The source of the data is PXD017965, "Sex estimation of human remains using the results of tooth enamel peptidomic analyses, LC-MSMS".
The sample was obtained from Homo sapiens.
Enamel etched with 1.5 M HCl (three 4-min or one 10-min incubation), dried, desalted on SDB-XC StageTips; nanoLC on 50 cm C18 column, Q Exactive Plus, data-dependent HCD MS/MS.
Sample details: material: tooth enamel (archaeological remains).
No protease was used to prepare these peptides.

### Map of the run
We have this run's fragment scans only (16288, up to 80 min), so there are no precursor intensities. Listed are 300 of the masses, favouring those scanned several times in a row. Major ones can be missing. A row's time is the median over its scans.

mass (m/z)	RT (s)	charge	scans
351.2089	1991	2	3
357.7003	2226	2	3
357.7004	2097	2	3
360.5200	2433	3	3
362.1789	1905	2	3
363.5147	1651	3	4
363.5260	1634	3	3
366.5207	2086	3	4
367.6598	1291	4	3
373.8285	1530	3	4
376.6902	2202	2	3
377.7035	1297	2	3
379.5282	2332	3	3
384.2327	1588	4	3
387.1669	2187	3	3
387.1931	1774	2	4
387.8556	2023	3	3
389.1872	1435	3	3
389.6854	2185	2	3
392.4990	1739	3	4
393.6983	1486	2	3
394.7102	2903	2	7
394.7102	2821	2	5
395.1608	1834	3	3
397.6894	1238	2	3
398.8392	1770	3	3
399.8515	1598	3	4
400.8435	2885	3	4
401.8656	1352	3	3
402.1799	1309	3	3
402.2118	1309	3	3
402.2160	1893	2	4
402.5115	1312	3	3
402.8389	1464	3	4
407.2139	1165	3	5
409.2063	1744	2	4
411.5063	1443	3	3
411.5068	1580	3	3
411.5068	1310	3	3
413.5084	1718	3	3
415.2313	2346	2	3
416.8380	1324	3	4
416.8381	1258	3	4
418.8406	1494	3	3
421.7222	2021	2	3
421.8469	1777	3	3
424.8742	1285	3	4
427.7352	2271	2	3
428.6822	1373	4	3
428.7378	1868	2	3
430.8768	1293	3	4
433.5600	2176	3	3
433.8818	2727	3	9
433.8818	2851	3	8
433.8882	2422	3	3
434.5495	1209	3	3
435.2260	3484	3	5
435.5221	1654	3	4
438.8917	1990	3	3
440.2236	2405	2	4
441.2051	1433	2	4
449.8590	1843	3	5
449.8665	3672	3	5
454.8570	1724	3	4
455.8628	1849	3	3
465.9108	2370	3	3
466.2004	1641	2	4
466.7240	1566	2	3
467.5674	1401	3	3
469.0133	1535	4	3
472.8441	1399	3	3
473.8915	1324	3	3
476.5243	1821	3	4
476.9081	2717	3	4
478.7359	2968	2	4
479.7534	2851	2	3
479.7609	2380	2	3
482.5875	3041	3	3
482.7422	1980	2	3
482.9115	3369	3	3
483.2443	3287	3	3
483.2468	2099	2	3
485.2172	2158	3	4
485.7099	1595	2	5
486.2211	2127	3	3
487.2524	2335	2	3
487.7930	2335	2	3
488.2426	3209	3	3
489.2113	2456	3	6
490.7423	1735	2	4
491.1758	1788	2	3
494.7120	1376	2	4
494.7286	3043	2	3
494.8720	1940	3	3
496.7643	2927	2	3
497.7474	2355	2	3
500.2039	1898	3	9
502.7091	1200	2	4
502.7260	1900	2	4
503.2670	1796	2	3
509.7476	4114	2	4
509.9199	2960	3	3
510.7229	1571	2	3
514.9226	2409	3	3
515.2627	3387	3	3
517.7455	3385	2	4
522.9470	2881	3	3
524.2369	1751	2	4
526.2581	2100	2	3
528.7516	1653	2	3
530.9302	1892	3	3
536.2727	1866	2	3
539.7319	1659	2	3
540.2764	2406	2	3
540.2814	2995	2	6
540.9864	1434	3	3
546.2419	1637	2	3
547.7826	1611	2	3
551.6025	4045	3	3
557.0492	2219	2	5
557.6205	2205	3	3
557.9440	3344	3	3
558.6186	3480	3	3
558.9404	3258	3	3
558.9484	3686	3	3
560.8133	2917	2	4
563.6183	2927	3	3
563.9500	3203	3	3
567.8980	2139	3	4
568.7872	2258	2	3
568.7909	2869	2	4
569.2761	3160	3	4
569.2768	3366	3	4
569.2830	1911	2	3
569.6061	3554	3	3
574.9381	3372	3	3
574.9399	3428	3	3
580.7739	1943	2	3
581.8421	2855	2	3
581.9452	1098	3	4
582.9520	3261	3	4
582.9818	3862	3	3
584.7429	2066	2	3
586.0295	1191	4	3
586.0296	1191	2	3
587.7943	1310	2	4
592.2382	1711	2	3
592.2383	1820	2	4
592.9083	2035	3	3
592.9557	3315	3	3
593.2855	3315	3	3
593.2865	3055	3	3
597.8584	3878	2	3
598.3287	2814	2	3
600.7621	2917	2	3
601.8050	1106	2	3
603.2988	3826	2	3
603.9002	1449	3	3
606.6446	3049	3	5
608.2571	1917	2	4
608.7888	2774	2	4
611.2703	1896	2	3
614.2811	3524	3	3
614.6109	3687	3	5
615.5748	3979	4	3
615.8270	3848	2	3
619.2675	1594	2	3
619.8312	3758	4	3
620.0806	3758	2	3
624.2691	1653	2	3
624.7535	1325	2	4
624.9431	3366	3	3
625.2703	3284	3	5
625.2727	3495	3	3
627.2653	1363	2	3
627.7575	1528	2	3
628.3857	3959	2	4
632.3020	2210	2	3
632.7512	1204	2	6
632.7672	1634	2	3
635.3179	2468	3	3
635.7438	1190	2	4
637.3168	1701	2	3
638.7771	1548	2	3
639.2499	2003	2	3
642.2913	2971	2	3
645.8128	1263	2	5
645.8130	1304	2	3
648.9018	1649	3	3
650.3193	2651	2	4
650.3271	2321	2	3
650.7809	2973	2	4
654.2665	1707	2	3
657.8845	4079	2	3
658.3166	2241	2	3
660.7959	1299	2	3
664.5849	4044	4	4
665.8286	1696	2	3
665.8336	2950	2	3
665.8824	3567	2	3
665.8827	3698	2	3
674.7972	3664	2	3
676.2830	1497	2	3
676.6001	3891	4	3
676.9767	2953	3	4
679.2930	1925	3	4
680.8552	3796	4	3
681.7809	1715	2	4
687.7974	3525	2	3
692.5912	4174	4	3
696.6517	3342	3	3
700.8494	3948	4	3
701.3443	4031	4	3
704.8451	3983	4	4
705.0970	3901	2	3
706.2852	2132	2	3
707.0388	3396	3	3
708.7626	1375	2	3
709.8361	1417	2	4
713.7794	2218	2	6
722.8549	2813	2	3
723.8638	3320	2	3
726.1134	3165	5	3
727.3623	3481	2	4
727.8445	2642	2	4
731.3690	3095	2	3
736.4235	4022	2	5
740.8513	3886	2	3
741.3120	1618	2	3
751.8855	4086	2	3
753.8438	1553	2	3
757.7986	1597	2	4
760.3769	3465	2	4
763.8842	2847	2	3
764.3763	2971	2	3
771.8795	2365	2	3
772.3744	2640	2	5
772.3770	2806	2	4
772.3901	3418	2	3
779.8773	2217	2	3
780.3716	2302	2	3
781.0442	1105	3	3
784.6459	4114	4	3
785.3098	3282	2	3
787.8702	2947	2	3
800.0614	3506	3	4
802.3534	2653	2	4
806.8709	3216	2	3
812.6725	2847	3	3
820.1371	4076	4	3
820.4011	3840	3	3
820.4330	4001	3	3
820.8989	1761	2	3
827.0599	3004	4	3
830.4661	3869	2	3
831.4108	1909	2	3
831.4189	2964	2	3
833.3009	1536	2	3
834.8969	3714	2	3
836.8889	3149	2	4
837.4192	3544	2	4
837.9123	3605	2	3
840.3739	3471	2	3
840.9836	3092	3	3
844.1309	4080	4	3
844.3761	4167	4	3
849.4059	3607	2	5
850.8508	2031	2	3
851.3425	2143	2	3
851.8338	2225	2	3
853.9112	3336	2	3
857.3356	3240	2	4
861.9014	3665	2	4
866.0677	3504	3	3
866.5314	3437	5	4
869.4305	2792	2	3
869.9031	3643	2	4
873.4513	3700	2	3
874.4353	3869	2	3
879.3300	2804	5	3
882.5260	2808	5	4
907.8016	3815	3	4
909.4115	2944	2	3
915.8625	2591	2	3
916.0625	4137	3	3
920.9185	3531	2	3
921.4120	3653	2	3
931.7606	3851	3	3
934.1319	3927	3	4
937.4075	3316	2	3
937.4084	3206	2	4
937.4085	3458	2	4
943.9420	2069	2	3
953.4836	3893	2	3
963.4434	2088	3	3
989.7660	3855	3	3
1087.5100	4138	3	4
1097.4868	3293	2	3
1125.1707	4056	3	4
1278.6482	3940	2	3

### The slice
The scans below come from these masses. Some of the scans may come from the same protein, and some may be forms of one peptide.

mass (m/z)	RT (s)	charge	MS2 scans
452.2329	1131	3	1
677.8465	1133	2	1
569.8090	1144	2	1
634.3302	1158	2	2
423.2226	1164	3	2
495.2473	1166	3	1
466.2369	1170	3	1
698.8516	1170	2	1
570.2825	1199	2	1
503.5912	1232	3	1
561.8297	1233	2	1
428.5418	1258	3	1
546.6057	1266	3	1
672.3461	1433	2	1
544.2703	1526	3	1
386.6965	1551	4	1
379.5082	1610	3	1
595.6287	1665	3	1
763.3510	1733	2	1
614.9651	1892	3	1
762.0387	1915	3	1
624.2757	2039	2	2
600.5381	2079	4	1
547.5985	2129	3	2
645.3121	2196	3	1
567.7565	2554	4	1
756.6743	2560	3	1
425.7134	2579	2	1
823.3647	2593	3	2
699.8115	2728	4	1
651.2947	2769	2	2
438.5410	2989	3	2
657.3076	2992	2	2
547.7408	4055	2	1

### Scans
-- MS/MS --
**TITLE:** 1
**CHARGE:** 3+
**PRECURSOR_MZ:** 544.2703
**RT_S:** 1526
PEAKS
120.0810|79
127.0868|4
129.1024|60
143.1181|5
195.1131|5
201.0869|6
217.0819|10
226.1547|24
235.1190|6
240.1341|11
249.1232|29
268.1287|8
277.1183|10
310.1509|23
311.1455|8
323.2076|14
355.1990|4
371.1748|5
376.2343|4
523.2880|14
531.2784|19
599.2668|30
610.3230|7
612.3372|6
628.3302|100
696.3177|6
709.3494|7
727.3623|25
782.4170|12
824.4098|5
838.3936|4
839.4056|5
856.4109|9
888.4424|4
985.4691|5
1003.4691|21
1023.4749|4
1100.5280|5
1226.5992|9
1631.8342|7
Leading candidate: FEKPKEEDPPKAES, highly likely
Ion assignments:
y6	628.33
Imm-F	120.08
int PKEED	599.27
a2	249.12
int KP	226.15
b8	1003.47
y5	531.28
int PPKAE	523.29
int PPK	323.21
y2-18	217.08
b2	277.12
y11	1226.60
y6-18	610.32
int AE	201.09
int PKEEDP	696.32
int PP	195.11
b8-18	985.47
b9	1100.53
int EKP	355.20
b7	888.44

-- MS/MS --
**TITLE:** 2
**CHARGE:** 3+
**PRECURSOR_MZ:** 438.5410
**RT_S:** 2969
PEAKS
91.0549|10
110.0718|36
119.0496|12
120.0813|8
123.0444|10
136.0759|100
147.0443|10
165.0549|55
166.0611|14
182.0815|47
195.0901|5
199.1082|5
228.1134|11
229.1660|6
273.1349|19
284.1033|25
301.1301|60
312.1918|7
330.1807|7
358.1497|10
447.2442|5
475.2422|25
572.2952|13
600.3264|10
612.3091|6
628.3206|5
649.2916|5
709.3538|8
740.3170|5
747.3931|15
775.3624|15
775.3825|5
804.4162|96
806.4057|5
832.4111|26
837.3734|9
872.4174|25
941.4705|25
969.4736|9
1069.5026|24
Leading candidate: YHGFGGRPPYY, almost certain
Ion assignments:
Imm-Y	136.08
b2	301.13
y1	182.08
Imm-H	110.07
b8	872.42
a9	941.47
a2	273.13
b7	775.36
b3	358.15
b9	969.47
Imm-F	120.08
int HG	195.09

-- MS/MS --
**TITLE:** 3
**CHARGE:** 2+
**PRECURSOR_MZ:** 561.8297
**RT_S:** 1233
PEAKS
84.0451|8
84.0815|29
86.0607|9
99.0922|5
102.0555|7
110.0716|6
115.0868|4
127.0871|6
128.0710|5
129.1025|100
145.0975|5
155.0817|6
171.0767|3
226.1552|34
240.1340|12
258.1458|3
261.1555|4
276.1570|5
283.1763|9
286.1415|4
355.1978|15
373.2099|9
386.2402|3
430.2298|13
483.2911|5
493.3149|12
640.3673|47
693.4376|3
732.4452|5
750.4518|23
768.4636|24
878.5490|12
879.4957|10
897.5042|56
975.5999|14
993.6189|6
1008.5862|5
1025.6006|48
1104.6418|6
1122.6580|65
Leading candidate: PKEKPLGPKE, almost certain
Ion assignments:
prec	1122.66
y8	897.50
y9	1025.60
y6	640.37
b2	226.16
Imm-K-17	84.08
y7	768.46
b7	750.45
b3	355.20
b9	975.60
y4	430.23
int PLGPK	493.31
y8-18	879.50
y3	373.21
int GPK	283.18
Imm-E-18	84.05
Imm-E	102.06
int GP	155.08
int GP-28	127.09
b4	483.29
b7-18	732.45
y2	276.16
int KEK	386.24
y2-18	258.15

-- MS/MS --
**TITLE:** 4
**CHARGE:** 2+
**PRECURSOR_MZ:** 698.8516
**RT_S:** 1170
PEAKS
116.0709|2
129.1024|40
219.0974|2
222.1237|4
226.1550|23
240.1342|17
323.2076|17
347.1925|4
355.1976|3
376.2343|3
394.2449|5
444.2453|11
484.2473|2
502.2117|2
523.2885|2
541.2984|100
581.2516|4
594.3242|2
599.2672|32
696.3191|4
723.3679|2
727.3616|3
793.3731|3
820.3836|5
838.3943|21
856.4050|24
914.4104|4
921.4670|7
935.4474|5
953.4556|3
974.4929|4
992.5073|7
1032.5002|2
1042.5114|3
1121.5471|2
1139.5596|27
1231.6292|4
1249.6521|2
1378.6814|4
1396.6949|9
Leading candidate: EKPKEEDPPKAE, almost certain
Ion assignments:
y5	541.30
int PKEED	599.27
y10	1139.56
b7	856.41
int KP	226.16
b7-18	838.39
b2-18	240.13
int PPK	323.21
y4	444.25
prec	1396.69
b8-18	935.45
int PPKA	394.24
y8	914.41
y3	347.19
int PKEEDP	696.32
b11-18	1231.63
b3	355.20
y9	1042.51
b8	953.46
int KEED	502.21
b11	1249.65
y5-18	523.29
b9-18	1032.50
b5-18	594.32
y10-18	1121.55
y2	219.10
b6-18	723.37

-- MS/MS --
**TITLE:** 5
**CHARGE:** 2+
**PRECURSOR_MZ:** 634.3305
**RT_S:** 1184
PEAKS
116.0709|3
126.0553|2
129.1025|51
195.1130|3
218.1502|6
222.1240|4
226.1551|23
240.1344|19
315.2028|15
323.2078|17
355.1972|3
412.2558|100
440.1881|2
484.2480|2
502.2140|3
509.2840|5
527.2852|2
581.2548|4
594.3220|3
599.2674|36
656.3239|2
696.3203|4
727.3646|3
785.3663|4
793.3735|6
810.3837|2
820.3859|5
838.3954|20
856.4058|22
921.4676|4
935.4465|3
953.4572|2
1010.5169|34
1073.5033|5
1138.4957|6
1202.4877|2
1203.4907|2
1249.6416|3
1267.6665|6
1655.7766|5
Relative to scan 4, this peptide measures about 129.04 Da lighter. Shared peaks include that scan's b3, b7 and b8. Shifted by that mass: that scan's y3 to 218.15 (y2 here), y4 to 315.20 (y3 here), y5 to 412.26 (y4 here), y8 to 785.37 (y7 here), y10 to 1010.52 (y9 here).
Leading candidate: EKPKEEDPPKA, almost certain
Ion assignments:
y4	412.26
int PKEED	599.27
y9	1010.52
int KP	226.16
b7	856.41
b7-18	838.40
b2-18	240.13
int PPK	323.21
y3	315.20
y2	218.15
int PKEEDP	696.32
y7	785.37
b8-18	935.45
b3	355.20
int PP	195.11
int KEED	502.21
b5-18	594.32
y6	656.32
y5	527.29
b8	953.46

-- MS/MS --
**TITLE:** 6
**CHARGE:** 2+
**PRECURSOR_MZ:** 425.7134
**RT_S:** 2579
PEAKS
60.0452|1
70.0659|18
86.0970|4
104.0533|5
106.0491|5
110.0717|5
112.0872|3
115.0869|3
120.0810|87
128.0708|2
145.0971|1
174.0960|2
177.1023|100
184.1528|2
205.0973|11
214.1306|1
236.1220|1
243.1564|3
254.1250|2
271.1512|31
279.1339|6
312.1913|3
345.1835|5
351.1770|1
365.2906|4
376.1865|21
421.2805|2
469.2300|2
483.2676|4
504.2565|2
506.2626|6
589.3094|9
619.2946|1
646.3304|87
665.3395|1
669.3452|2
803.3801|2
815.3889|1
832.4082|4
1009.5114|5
Leading candidate: GFGGRPPY, almost certain
Ion assignments:
a2	177.10
y6	646.33
Imm-F	120.08
int GGR	271.15
y3	376.19
Imm-P	70.07
b2	205.10
y5	589.31
y2	279.13
Imm-R-17	112.09
b7	669.35
int GR	214.13

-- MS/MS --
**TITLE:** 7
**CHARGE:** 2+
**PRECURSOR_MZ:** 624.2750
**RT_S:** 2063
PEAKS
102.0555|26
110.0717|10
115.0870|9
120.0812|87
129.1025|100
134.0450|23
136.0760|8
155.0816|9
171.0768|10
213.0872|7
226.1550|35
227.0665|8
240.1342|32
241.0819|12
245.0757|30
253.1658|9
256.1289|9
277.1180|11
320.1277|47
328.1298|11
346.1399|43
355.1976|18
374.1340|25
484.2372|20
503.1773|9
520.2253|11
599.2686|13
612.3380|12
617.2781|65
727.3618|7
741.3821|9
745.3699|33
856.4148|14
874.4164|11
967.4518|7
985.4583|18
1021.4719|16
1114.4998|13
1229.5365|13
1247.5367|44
Leading candidate: [Gln->pyro-Glu]-QDFEKPKEED, almost certain
Ion assignments:
Imm-F	120.08
y5	617.28
prec	1247.54
a3	346.14
int KP	226.16
y6	745.37
y2-18	245.08
Imm-E	102.06
b3	374.13
y1	134.05
b8-18^2	484.24
b8	985.46
int EKP	355.20
y8	1021.47
b7	856.41
b9	1114.50
y5-18	599.27
y4	520.23
int FE	277.12
y7	874.42
b4	503.18
b2	227.07
y6-18	727.36
b8-18	967.45

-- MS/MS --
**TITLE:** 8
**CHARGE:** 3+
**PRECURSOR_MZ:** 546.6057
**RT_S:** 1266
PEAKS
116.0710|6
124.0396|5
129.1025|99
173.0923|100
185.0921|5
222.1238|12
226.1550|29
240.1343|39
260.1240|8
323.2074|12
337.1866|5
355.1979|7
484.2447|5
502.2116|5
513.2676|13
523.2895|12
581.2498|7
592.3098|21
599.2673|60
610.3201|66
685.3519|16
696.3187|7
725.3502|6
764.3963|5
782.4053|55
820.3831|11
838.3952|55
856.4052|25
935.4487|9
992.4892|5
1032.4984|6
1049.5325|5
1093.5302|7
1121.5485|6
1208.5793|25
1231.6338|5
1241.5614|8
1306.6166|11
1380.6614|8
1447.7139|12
Compared with scan 4, the neutral mass is about 241.11 Da heavier. The peaks in common include scan 4's b3 and b7. Moved by the same mass: scan 4's y4 to 685.35 (y7 here), y5 to 782.41 (y8 here), y10 to 1380.66 (y13 here).
Leading candidate: EKPKEEDPPKAESPG, highly likely
Ion assignments:
y2	173.09
int PPKAES	610.32
int PKEED	599.27
b7-18	838.40
y8	782.41
b2-18	240.13
int KP	226.16
b7	856.41
y7	685.35
int PKAES	513.27
int PPK	323.21
int PPKAE	523.29
b13-18	1447.71
b8-18	935.45
y13	1380.66
y3	260.12
int PKEEDP	696.32
b3	355.20
b9-18	1032.50
int SP	185.09
b11-18	1231.63
b3-18	337.19
int KEED	502.21
y8-18	764.40

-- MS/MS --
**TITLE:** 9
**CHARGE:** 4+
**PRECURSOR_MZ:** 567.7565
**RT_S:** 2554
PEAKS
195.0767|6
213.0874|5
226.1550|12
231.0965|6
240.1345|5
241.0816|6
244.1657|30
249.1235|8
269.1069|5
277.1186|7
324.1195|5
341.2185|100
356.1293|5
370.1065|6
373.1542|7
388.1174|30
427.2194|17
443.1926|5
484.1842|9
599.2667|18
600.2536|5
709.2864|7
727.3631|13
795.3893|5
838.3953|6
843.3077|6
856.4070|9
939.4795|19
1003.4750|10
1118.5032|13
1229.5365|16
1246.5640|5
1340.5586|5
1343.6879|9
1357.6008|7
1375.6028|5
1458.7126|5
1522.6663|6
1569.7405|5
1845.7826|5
Leading candidate: EEM[Oxidation]FEQDFEKPKEEDPPK, highly likely
Ion assignments:
y3	341.22
b3-18	388.12
y2	244.17
y8	939.48
int PKEED	599.27
y2-18	226.16
y11	1343.69
int FE-28	249.12
int FE	277.12
a2	231.10
b2-18	241.08
y12	1458.71
int DP	213.09
y13-17	1569.74

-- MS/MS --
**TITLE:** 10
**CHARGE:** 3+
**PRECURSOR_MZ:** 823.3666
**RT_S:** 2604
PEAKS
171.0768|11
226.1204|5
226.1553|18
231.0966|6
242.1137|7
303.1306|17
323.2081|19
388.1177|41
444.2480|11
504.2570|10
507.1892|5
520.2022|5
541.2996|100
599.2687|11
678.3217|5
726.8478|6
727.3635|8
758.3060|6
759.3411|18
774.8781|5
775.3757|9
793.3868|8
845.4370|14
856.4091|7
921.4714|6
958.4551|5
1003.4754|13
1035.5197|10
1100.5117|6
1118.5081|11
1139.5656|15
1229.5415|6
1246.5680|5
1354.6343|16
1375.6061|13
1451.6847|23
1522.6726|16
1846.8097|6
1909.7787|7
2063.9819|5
Relative to scan 9, this peptide measures about 200.08 Da heavier. Moved by the same mass: that scan's y2 to 444.25 (y4 here), y3 to 541.30 (y5 here), y8 to 1139.57 (y10 here).
Leading candidate: EEM[Oxidation]FEQDFEKPKEEDPPKAE, about even
Ion assignments:
y5	541.30
b3-18	388.12
int PPK	323.21
y10	1139.57
int PKEED	599.27
y4	444.25
b15-18	1909.78
a2	231.10
y16^2	958.46
int FEQD	520.20

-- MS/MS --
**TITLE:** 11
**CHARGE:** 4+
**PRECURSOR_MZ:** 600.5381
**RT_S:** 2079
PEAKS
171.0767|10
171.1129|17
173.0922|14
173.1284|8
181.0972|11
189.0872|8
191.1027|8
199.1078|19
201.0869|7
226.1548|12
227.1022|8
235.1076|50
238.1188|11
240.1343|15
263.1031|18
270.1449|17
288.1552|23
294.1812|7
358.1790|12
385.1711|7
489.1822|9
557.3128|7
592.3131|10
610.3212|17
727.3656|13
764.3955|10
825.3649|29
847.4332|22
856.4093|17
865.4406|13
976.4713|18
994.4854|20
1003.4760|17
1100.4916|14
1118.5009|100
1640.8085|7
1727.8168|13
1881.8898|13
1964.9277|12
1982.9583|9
Leading candidate: DFEKPKEEDPPKAESPGTEPTA, highly likely
Ion assignments:
b9	1118.50
a2	235.11
y3	288.16
int PT	199.11
b2	263.10
int PPKAES	610.32
int PT-28	171.11
b8	1003.48
y3-18	270.14
b9-18	1100.49
y2-18	173.09
b15	1727.82
b17	1881.89
int KP	226.15
b18-18	1964.93
int PT-18	181.10
int EP	227.10
y2	191.10
int AE	201.09
int AESP	385.17

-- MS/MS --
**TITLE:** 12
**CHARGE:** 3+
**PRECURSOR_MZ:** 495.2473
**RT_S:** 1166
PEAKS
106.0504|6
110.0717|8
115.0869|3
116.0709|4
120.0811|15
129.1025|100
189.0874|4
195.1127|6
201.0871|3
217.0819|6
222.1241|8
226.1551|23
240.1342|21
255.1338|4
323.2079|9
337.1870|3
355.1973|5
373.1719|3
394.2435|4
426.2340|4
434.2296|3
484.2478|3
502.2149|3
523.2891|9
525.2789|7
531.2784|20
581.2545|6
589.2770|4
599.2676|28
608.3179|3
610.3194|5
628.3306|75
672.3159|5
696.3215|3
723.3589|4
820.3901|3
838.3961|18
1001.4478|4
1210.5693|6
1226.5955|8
Against scan 4, the neutral mass is about 87.03 Da heavier. Shared peaks include scan 4's b3. Shifted by that mass: that scan's y3 to 434.23 (y4 here), y4 to 531.28 (y5 here), y5 to 628.33 (y6 here), y8 to 1001.45 (y9 here), y10 to 1226.60 (y11 here).
Leading candidate: EKPKEEDPPKAES, almost certain
Ion assignments:
y6	628.33
int PKEED	599.27
b2-18	240.13
y5	531.28
b7-18	838.40
int PPKAE	523.29
int PPK	323.21
y11	1226.60
y2-18	217.08
y1	106.05
y6-18	610.32
b3	355.20
y9	1001.45
b6-18	723.36
int PKAE	426.23
int PPKA	394.24
b3-18	337.19
y4	434.23
int KEED	502.21
int PKEEDP	696.32

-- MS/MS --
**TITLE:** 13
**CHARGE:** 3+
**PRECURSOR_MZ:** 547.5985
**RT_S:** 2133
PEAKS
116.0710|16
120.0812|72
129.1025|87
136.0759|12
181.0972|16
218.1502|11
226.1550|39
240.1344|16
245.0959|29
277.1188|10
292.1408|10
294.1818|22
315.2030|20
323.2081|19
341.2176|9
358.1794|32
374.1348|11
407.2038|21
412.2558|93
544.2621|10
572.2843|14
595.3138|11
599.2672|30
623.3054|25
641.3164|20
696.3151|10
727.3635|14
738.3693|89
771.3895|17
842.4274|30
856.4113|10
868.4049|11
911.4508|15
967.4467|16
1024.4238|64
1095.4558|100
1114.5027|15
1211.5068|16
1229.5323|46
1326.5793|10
Against scan 5, the neutral mass is about 373.13 Da heavier. Recurring here: that scan's y2, y3 and y4. Moved by the same mass: that scan's b7 to 1229.53 (b10 here), b8 to 1326.58 (b11 here).
Leading candidate: [Gln->pyro-Glu]-QDFEKPKEEDPPKA, highly likely
Ion assignments:
y4	412.26
Imm-F	120.08
b10	1229.53
int PKEED	599.27
y3	315.20
int PPK	323.21
b8-18	967.45
b9	1114.50
y2	218.15
b3	374.13
b11	1326.58
int PKEEDP	696.32

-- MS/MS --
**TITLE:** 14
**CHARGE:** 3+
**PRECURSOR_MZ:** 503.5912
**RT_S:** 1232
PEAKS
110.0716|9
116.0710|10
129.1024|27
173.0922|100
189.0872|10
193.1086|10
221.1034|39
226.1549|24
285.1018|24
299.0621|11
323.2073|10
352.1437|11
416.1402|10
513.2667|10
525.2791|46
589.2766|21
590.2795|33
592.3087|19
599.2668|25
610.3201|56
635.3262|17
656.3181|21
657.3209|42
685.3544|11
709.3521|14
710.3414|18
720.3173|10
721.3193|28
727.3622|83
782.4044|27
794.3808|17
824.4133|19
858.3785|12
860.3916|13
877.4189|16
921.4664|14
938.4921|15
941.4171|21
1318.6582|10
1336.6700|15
Compared with scan 8, the neutral mass is about 129.04 Da lighter. Shared peaks include scan 8's y2, y7 and y8. Shifted by that mass: scan 8's b3 to 226.15 (b2 here), b7 to 727.36 (b6 here).
Leading candidate: KPKEEDPPKAESPG, highly likely
Ion assignments:
y2	173.09
b6	727.36
int PPKAES	610.32
b9^2	525.28
y8	782.40
int PKEED	599.27
b2	226.15
b7	824.41
b6-17	710.34
b12	1336.67
b6-18	709.35
b8	921.47
y7	685.35
int PPK	323.21
int PKAES	513.27
b12-18	1318.66

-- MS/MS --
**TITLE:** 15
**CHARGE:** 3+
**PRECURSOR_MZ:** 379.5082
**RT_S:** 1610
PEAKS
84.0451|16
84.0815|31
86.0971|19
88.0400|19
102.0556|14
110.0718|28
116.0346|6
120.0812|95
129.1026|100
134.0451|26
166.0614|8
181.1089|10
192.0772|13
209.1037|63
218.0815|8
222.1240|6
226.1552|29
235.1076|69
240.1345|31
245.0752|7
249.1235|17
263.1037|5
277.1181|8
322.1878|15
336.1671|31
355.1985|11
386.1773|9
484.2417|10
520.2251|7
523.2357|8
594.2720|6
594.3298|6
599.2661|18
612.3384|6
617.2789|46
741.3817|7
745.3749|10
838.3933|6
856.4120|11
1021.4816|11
Compared with scan 7, the neutral mass is about 111.03 Da lighter. The peaks in common include scan 7's y1, y4, y5 and y8. Shifted by that mass: scan 7's b3 to 263.10 (b2 here).
Leading candidate: DFEKPKEED, almost certain
Ion assignments:
Imm-F	120.08
a2	235.11
y5	617.28
Imm-K-17	84.08
y1	134.05
a1	88.04
y5-18	599.27
Imm-E-18	84.05
Imm-E	102.06
int EKP	355.20
y8	1021.48
b7-18	856.41
int PKEE	484.24
y2-18	245.08
y4	520.23
y1-18	116.03
b2	263.10

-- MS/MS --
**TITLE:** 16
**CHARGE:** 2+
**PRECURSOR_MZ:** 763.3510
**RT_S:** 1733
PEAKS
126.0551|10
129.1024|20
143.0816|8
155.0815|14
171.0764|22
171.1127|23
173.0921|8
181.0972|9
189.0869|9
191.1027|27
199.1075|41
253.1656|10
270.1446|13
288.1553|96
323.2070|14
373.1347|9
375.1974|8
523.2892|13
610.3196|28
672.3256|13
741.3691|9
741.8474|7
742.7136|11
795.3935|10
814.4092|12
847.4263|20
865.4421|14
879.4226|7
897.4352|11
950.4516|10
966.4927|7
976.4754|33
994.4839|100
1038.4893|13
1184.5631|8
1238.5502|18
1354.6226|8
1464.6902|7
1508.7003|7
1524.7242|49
Leading candidate: EDPPKAESPGTEPTA, more likely than not
Ion assignments:
y3	288.16
int PPKAES	610.32
y2	191.10
b12	1238.55
int PPK	323.21
int PPKAE	523.29
y7	672.33
y3-18	270.14
y2-18	173.09
y12	1184.56

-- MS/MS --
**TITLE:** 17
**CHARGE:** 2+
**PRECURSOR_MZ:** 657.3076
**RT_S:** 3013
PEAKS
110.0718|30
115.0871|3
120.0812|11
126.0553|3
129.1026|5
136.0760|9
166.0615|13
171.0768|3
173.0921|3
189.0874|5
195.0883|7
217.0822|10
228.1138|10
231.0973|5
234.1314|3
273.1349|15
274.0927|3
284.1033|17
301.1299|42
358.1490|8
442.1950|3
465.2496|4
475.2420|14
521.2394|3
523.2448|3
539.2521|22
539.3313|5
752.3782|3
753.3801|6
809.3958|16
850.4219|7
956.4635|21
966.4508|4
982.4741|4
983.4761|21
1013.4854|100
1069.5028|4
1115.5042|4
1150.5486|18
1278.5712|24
Leading candidate: YHGFGGRPPYY, almost certain
Ion assignments:
y9	1013.49
b2	301.13
Imm-H	110.07
y4	539.25
y8	956.46
y10	1150.55
y7	809.40
a2	273.13
Imm-F	120.08
Imm-Y	136.08
b3	358.15
int HG	195.09
b10-17	1115.50
y4-18	521.24
y3	442.20
y6	752.38

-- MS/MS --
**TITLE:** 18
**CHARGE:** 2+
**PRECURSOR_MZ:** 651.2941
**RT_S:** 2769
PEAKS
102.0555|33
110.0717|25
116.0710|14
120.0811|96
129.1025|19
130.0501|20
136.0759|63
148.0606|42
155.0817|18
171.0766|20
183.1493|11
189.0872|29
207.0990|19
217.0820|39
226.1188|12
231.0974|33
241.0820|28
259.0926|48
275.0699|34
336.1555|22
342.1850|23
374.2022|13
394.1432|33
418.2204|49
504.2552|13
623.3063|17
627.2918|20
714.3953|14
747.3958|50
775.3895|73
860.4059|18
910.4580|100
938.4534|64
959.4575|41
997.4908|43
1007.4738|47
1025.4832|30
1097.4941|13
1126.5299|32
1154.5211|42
Leading candidate: FGGRPPYYSEE, almost certain
Ion assignments:
a8	910.46
Imm-F	120.08
b7	775.39
b8	938.45
Imm-Y	136.08
a7	747.40
b4	418.22
y2-18	259.09
b9-18	1007.47
a9	997.49
y1	148.06
b10	1154.52
int SE	217.08
Imm-E	102.06
a10	1126.53
b9	1025.48
int SE-28	189.09
y1-18	130.05
y9	1097.49

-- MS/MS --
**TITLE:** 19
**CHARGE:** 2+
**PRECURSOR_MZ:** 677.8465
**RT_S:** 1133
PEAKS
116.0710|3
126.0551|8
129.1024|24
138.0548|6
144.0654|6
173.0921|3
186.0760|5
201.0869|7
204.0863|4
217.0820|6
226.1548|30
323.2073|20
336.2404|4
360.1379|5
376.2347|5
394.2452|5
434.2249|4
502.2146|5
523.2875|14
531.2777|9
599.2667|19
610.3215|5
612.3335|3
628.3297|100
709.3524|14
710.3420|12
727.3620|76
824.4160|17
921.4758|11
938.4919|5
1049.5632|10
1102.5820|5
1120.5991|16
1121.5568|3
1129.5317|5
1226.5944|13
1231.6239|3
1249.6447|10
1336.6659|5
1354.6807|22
Relative to scan 12, the neutral mass is about 129.04 Da lighter. Recurring here: that scan's y4, y5, y6 and y11. Shifted by that mass: scan 12's b3 to 226.15 (b2 here).
Leading candidate: KPKEEDPPKAES, almost certain
Ion assignments:
y6	628.33
b6	727.36
b2	226.15
prec	1354.68
int PPK	323.21
int PKEED	599.27
b7	824.42
b10	1120.60
int PPKAE	523.29
b6-18	709.35
y11	1226.59
b6-17	710.34
b8	921.48
b11	1249.64
b9	1049.56
y5	531.28
int AE	201.09
y2-18	217.08
int KEED	502.21
y6-18	610.32
int PPKA	394.25
b10-18	1102.58
y10	1129.53
y4	434.22
b3-18	336.24
int AE-28	173.09
b11-18	1231.62
b5	612.33

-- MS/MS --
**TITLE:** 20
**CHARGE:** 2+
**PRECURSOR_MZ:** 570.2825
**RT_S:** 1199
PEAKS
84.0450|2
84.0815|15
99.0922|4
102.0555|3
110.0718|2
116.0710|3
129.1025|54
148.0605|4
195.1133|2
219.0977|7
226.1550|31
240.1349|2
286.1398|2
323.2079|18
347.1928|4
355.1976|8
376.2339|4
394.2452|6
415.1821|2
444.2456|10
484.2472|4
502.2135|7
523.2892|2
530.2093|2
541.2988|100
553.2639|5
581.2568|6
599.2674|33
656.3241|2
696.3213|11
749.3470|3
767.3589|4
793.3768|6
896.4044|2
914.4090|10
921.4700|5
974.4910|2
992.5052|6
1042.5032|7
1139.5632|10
Relative to scan 4, this peptide measures about 257.14 Da lighter. The peaks in common include that scan's y2, y3, y4, y5, y8 and y9. Moved by the same mass: that scan's b7 to 599.27 (b5 here), b8 to 696.32 (b6 here), b11 to 992.51 (b9 here).
Leading candidate: PKEEDPPKAE, almost certain
Ion assignments:
y5	541.30
b5	599.27
b2	226.16
int PPK	323.21
Imm-K-17	84.08
b6	696.32
y4	444.25
y8	914.41
prec	1139.56
b3	355.20
int KEED	502.21
y2	219.10
y9	1042.50
b5-18	581.26
b7	793.38
b9	992.51
int PPKA	394.25
b8	921.47
y3	347.19
y1	148.06
y7-18	767.36
Imm-E	102.06
y6	656.32
y5-18	523.29
b9-18	974.49
int PP	195.11
y8-18	896.40
Imm-E-18	84.05

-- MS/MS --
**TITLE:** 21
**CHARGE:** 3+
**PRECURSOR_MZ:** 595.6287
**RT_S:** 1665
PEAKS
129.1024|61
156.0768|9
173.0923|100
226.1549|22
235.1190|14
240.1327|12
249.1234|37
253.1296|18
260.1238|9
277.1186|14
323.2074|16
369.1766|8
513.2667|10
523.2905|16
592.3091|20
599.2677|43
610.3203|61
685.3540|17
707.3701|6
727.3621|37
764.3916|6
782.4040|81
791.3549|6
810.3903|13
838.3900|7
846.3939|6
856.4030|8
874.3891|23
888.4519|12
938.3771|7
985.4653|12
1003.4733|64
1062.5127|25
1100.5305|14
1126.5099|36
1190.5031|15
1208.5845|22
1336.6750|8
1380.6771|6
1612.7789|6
Relative to scan 8, this peptide measures about 147.07 Da heavier. Shared peaks include scan 8's y2, y3, y7, y8 and y13. Moved by the same mass: scan 8's b7 to 1003.47 (b8 here).
Leading candidate: FEKPKEEDPPKAESPG, highly likely
Ion assignments:
y2	173.09
y8	782.40
b8	1003.47
int PPKAES	610.32
int PKEED	599.27
a2	249.12
int KP	226.15
y7	685.35
int PPK	323.21
int PPKAE	523.29
b2	277.12
b9	1100.53
y15-18^2	810.39
b7	888.45
b8-18	985.47
int PKAES	513.27
y3	260.12
b14	1612.78
y13	1380.68
y8-18	764.39

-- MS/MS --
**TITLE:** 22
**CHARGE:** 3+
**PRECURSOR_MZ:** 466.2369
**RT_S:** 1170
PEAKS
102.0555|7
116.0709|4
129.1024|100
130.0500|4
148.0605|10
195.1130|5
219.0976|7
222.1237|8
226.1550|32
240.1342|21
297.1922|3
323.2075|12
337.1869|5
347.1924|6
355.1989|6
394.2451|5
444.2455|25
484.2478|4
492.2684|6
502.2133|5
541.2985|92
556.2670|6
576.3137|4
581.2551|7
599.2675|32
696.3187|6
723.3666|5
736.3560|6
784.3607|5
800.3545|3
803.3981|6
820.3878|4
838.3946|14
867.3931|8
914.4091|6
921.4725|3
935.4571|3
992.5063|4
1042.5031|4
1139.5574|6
Same neutral mass as scan 4, at another charge and at about the same time. Shared peaks include that scan's b3, y2, y3, y4, y5, y8, y9 and y10.
Leading candidate: EKPKEEDPPKAE, almost certain
Ion assignments:
y5	541.30
int KP	226.16
int PKEED	599.27
y4	444.25
b2-18	240.13
b7-18	838.39
int PPK	323.21
y1	148.06
a1	102.06
y2	219.10
b3	355.20
y8	914.41
y10	1139.56
int PKEEDP	696.32
y3	347.19
int PP	195.11
b3-18	337.19
b6-18	723.37
int KEED	502.21
int PPKA	394.25
y9	1042.50
y1-18	130.05
int PKA	297.19

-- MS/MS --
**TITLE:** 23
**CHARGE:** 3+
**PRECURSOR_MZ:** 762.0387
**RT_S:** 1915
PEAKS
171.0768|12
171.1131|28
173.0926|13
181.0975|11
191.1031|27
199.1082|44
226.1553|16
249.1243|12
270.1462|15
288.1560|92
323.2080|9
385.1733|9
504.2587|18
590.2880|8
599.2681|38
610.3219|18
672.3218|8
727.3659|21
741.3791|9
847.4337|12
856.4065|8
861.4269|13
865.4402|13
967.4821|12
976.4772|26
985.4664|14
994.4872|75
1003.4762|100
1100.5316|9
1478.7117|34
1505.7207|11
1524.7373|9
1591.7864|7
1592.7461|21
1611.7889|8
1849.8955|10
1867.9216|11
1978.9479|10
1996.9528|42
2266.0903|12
Against scan 11, the neutral mass is about 115.03 Da lighter. Recurring here: that scan's y2 and y3. Shifted by that mass: scan 11's b9 to 1003.48 (b8 here).
Leading candidate: FEKPKEEDPPKAESPGTEPTA, highly likely
Ion assignments:
b8	1003.48
y3	288.16
int PT	199.11
b18	1996.95
int PKEED	599.27
int PT-28	171.11
y2	191.10
int PPKAES	610.32
int KP	226.16
y3-18	270.15
b8-18	985.47
y2-18	173.09
a2	249.12
int PT-18	181.10
b17	1867.92
b18-18	1978.95
b17-18	1849.90
b9	1100.53
int AESP	385.17
int PPK	323.21
b10-18^2	590.29
y7	672.32

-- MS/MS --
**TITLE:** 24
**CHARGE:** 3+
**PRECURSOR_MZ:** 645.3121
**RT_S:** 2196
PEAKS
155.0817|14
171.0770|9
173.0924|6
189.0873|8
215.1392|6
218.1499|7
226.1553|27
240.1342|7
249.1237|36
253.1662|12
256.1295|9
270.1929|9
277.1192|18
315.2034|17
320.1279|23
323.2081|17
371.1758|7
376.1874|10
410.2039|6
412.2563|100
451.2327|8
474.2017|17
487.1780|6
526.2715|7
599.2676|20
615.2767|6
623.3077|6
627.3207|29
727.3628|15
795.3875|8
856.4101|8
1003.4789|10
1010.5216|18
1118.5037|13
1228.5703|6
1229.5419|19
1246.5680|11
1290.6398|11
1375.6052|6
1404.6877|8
Relative to scan 5, the neutral mass is about 666.27 Da heavier. The peaks in common include that scan's y2, y3, y4 and y9.
Leading candidate: FEQDFEKPKEEDPPKA, highly likely
Ion assignments:
y4	412.26
a2	249.12
int PKEED	599.27
b2	277.12
y9	1010.52
int PPK	323.21
y3	315.20
y2	218.15

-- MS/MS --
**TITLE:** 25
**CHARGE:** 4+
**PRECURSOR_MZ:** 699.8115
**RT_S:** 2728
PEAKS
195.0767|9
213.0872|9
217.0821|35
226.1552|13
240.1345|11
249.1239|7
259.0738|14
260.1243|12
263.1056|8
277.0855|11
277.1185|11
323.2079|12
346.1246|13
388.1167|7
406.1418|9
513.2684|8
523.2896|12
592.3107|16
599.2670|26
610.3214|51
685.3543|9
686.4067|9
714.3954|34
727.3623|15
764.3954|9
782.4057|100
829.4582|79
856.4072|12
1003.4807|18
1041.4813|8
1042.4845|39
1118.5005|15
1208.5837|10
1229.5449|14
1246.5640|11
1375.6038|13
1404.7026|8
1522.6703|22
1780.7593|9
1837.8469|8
Compared with scan 21, the neutral mass is about 1011.35 Da heavier. Shared peaks include that scan's y3, y7 and y8.
Leading candidate: SEEM[Oxidation]FEQDFEKPKEEDPPKAESPG, about even
Ion assignments:
y8	782.41
int PPKAES	610.32
b2	217.08
int PKEED	599.27
b3	346.12
y3	260.12
int PPK	323.21
int PPKAE	523.29
y8-18	764.40
y7	685.35
int PKAES	513.27

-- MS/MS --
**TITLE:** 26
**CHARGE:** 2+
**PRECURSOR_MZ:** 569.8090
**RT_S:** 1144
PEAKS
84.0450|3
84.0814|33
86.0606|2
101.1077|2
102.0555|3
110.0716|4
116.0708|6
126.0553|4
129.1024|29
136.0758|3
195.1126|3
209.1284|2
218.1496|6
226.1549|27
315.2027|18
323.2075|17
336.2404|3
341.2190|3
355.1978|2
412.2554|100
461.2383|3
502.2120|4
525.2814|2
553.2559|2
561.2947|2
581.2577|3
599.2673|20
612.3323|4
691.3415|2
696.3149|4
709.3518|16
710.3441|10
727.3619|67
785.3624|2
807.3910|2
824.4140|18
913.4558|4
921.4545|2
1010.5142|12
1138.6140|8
Relative to scan 5, this peptide measures about 129.04 Da lighter. Shared peaks include scan 5's y2, y3, y4, y7 and y9. Shifted by that mass: that scan's b3 to 226.15 (b2 here), b7 to 727.36 (b6 here), b8 to 824.41 (b7 here).
Leading candidate: KPKEEDPPKA, almost certain
Ion assignments:
y4	412.26
b6	727.36
Imm-K-17	84.08
b2	226.15
int PKEED	599.27
b7	824.41
y3	315.20
int PPK	323.21
b6-18	709.35
y9	1010.51
prec	1138.61
y2	218.15
int KEED	502.21
int PKEEDP	696.31
y8	913.46
b5	612.33
b3-18	336.24
Imm-E-18	84.05
b8^2	461.24
int PP	195.11
Imm-E	102.06
a1	101.11
int PKE	355.20
b2-17	209.13
b9^2	525.28
y7	785.36
prec-17^2	561.29
b7-17	807.39

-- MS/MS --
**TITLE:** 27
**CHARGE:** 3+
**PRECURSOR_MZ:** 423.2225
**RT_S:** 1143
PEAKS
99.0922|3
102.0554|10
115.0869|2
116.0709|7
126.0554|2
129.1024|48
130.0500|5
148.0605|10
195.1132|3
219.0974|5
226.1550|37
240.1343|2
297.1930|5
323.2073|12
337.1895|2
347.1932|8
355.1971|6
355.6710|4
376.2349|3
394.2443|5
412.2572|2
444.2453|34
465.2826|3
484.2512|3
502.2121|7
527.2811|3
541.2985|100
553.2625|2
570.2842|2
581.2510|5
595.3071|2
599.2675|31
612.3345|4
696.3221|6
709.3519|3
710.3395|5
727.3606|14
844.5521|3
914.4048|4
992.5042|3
Against scan 19, this peptide measures about 87.03 Da lighter. Shared peaks include that scan's b2, b5 and b6. Shifted by that mass: scan 19's y4 to 347.19 (y3 here), y5 to 444.25 (y4 here), y6 to 541.30 (y5 here).
Leading candidate: KPKEEDPPKAE, almost certain
Ion assignments:
y5	541.30
b2	226.16
y4	444.25
int PKEED	599.27
b6	727.36
int PPK	323.21
y1	148.06
Imm-E	102.06
y3	347.19
int KEED	502.21
int PKE	355.20
int PKEEDP	696.32
b6-17	710.34
int PPKA	394.24
y2	219.10
int PKA	297.19
y1-18	130.05
y8	914.40
b5	612.33
b6-17^2	355.67
b6-18	709.35
int PP	195.11
b4-18	465.28
b5-17	595.31
y10^2	570.28
int PKE-18	337.19

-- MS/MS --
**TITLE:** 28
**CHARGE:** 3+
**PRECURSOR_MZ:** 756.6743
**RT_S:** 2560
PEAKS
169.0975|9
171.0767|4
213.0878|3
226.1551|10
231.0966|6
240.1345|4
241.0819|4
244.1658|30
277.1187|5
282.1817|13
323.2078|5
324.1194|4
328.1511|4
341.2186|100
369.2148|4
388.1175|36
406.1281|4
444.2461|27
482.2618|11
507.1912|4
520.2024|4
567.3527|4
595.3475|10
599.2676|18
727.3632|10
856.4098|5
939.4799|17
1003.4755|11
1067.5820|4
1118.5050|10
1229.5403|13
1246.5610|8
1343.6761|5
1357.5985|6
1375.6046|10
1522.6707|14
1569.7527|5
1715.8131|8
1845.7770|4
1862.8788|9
The same neutral mass as scan 9, in a different charge state and at about the same time. Shared peaks include scan 9's y2, y3, y8 and y11.
Leading candidate: EEM[Oxidation]FEQDFEKPKEEDPPK, highly likely
Ion assignments:
y3	341.22
b3-18	388.12
y2	244.17
int PKEED	599.27
y8	939.48
y2-18	226.16
y15	1862.88
y14	1715.81
a2	231.10
int FE	277.12
y13-17	1569.75
y11	1343.68
y3-18	323.21
b2-18	241.08
y9	1067.58
int FEQD	520.20
b3	406.13
int DP	213.09

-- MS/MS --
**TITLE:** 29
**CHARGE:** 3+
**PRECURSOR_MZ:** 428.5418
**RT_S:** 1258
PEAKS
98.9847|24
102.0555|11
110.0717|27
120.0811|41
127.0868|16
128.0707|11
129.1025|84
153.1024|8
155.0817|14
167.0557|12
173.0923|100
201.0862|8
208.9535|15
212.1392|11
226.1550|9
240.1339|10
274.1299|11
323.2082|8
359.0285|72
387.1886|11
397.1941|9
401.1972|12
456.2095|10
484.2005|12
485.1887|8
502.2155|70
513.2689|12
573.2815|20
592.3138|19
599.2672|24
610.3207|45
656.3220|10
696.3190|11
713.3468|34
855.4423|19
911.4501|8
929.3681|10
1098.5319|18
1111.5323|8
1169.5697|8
Against scan 14, the neutral mass is about 225.15 Da lighter. Recurring here: that scan's y2. Moved by the same mass: that scan's b6 to 502.22 (b4 here), b7 to 599.27 (b5 here), b8 to 696.32 (b6 here), b12 to 1111.53 (b10 here).
Leading candidate: KEEDPPKAESPG, highly likely
Ion assignments:
y2	173.09
b4	502.22
int PPKAES	610.32
b5	599.27
y2-18	155.08
b4-18	484.20
int PKAES	513.27
Imm-E	102.06
b6	696.32
b3	387.19
b2-18	240.13
b4-17	485.19
int PPK	323.21
b10	1111.53

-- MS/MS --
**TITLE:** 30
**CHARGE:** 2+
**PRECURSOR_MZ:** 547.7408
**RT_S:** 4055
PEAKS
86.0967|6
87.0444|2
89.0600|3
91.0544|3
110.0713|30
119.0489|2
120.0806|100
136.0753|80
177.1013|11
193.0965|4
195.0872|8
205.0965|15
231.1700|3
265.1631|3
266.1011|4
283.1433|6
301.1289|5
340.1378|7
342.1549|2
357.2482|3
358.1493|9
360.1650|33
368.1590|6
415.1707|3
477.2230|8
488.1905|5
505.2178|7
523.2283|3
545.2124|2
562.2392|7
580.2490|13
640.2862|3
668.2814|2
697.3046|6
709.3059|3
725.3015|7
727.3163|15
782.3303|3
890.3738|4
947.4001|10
Leading candidate: FGYFGYHGF, almost certain
Ion assignments:
Imm-F	120.08
Imm-Y	136.08
y3	360.17
Imm-H	110.07
b2	205.10
y6	727.32
y5	580.25
a2	177.10
y8	947.40
int GYH	358.15
int HG	195.09
y4-18	505.22
b3	368.16
int YH	301.13
y7	890.37
int GYHG	415.17
y4	523.23
y3-18	342.15

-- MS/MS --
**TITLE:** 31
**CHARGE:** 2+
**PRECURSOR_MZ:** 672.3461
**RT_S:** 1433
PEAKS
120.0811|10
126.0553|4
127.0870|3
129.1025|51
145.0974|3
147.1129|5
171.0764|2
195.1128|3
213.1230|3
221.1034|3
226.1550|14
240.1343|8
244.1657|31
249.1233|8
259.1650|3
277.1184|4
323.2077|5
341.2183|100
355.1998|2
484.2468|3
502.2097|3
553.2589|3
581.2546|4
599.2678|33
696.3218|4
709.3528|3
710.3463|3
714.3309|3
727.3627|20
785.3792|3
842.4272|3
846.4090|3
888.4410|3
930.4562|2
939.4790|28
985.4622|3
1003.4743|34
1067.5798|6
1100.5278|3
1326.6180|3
Relative to scan 1, the neutral mass is about 287.11 Da lighter. Shared peaks include that scan's b2, b7, b8 and b9. Shifted by that mass: scan 1's y5 to 244.17 (y2 here), y6 to 341.22 (y3 here), y11 to 939.48 (y8 here).
Leading candidate: FEKPKEEDPPK, almost certain
Ion assignments:
y3	341.22
y1-18	129.10
b8	1003.47
int PKEED	599.27
y2	244.17
y8	939.48
y2-18	226.16
Imm-F	120.08
a2	249.12
y9	1067.58
y1	147.11
y3-18	323.21
y6-18	696.32
b2	277.12
b7	888.44
b8-18	985.46
int PP	195.11
y7	842.43
b9	1100.53
y6	714.33
int EKP	355.20

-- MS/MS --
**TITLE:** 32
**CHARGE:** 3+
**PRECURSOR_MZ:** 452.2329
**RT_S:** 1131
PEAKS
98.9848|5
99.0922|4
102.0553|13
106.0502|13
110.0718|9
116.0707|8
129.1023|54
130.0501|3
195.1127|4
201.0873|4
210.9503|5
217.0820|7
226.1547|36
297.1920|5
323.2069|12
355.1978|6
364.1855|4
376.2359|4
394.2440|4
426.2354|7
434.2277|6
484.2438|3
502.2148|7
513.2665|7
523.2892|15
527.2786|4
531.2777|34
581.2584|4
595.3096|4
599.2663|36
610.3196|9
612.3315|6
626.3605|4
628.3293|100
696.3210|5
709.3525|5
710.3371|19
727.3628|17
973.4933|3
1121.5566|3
The same neutral mass as scan 19, in a different charge state and at about the same time. Shared peaks include scan 19's b2, b5, b6, y4, y5 and y6.
Leading candidate: KPKEEDPPKAES, almost certain
Ion assignments:
y6	628.33
int PKEED	599.27
b2	226.15
y5	531.28
b6-17	710.34
b6	727.36
int PPKAE	523.29
y1	106.05
Imm-E	102.06
int PPK	323.21
y6-18	610.32
y2-18	217.08
y5-18	513.27
int PKAE	426.24
int KEED	502.21
y4	434.23
b5	612.33
int PKE	355.20
int PKEEDP	696.32
b6-18	709.35
int PKA	297.19
int PP	195.11
int AE	201.09
b6^2	364.19
b5-17	595.31
int PPKA	394.24
int PKEE	484.24

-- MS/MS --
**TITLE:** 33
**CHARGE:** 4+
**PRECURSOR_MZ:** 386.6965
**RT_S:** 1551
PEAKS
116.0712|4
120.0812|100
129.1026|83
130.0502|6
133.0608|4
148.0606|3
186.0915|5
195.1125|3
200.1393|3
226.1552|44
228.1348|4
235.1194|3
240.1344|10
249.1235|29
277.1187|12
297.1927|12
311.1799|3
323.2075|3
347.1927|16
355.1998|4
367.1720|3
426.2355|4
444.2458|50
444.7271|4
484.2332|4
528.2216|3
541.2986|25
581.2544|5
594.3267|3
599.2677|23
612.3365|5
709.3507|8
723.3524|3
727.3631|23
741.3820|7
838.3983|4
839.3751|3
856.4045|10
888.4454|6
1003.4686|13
Relative to scan 1, the neutral mass is about 87.03 Da lighter. Shared peaks include that scan's b2, b7 and b8. Moved by the same mass: scan 1's y5 to 444.25 (y4 here), y6 to 541.30 (y5 here).
Leading candidate: FEKPKEEDPPKAE, almost certain
Ion assignments:
Imm-F	120.08
y4	444.25
int KP	226.16
a2	249.12
y5	541.30
int PKEED	599.27
y3	347.19
b8	1003.47
int PKA	297.19
b2	277.12
y1-18	130.05
b7	888.45
b7^2	444.73
y4-18	426.24
int EKP	355.20
y1	148.06
int PP	195.11
int PPK	323.21
int KA	200.14

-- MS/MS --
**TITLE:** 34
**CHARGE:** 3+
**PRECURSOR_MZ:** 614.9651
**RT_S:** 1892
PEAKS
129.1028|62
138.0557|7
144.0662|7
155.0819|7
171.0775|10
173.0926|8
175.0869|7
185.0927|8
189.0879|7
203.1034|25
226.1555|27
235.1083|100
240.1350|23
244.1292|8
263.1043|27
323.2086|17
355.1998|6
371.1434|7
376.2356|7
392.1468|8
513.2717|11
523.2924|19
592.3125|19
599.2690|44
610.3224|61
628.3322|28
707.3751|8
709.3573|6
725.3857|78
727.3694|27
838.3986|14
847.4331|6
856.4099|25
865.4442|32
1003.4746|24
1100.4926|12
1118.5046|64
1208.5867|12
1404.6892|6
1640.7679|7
Relative to scan 11, this peptide measures about 556.25 Da lighter. Shared peaks include that scan's b2, b8 and b9.
Leading candidate: DFEKPKEEDPPKAESP, highly likely
Ion assignments:
a2	235.11
y7	725.39
b9	1118.50
y6-18	610.32
int PKEED	599.27
y6	628.33
b2	263.10
int KP	226.16
y2	203.10
b8	1003.47
int PPKAE	523.29
int PPK	323.21
b9-18	1100.49
y11-18	1208.59
y5-18	513.27
b3	392.15
y7-18	707.38
y2-18	185.09
int EKP	355.20

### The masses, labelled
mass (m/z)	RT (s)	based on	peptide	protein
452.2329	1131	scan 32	KPKEEDPPKAES	ENAM
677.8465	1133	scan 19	KPKEEDPPKAES	ENAM
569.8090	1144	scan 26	KPKEEDPPKA	ENAM
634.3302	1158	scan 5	EKPKEEDPPKA	ENAM
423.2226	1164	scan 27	KPKEEDPPKAE	ENAM
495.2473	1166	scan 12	EKPKEEDPPKAES	ENAM
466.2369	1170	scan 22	EKPKEEDPPKAE	ENAM
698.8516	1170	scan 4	EKPKEEDPPKAE	ENAM
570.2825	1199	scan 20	PKEEDPPKAE	ENAM
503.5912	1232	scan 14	KPKEEDPPKAESPG	ENAM
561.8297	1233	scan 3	PKEKPLGPKE	ENAM
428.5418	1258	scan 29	KEEDPPKAESPG	ENAM
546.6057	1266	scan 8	EKPKEEDPPKAESPG	ENAM
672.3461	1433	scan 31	FEKPKEEDPPK	ENAM
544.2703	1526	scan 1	FEKPKEEDPPKAES	ENAM
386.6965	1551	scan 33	FEKPKEEDPPKAE	ENAM
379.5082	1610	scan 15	DFEKPKEED	ENAM
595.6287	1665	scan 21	FEKPKEEDPPKAESPG	ENAM
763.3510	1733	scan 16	EDPPKAESPGTEPTA (uncertain)	ENAM, if the peptide is right
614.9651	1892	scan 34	DFEKPKEEDPPKAESP	ENAM
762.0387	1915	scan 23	FEKPKEEDPPKAESPGTEPTA	ENAM
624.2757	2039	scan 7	[Gln->pyro-Glu]-QDFEKPKEED	ENAM
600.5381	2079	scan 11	DFEKPKEEDPPKAESPGTEPTA	ENAM
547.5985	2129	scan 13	[Gln->pyro-Glu]-QDFEKPKEEDPPKA	ENAM
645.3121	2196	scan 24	FEQDFEKPKEEDPPKA	ENAM
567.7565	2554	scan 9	EEM[Oxidation]FEQDFEKPKEEDPPK	ENAM
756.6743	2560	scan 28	EEM[Oxidation]FEQDFEKPKEEDPPK	ENAM
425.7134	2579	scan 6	GFGGRPPY	ENAM
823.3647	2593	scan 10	EEM[Oxidation]FEQDFEKPKEEDPPKAE (uncertain)	ENAM, if the peptide is right
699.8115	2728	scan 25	SEEM[Oxidation]FEQDFEKPKEEDPPKAESPG (uncertain)	ENAM, if the peptide is right
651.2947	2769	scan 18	FGGRPPYYSEE	ENAM
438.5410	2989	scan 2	YHGFGGRPPYY	ENAM
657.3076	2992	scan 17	YHGFGGRPPYY	ENAM
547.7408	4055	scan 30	FGYFGYHGF	ENAM

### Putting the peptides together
- Scans 1, 2, 3, 4, 5, 6, 7, 8, 9, 11, 12, 13, 14, 15, 17, 18, 19, 20, 21, 22, 23, 24, 26, 27, 28, 29, 30, 31, 32, 33 and 34: 27 peptides of Enamelin (ENAM, Q9NRM1). These scans cover residues 200-244 and 436-445 of its 1142 residues. Scans 10, 16 and 25 may belong here too.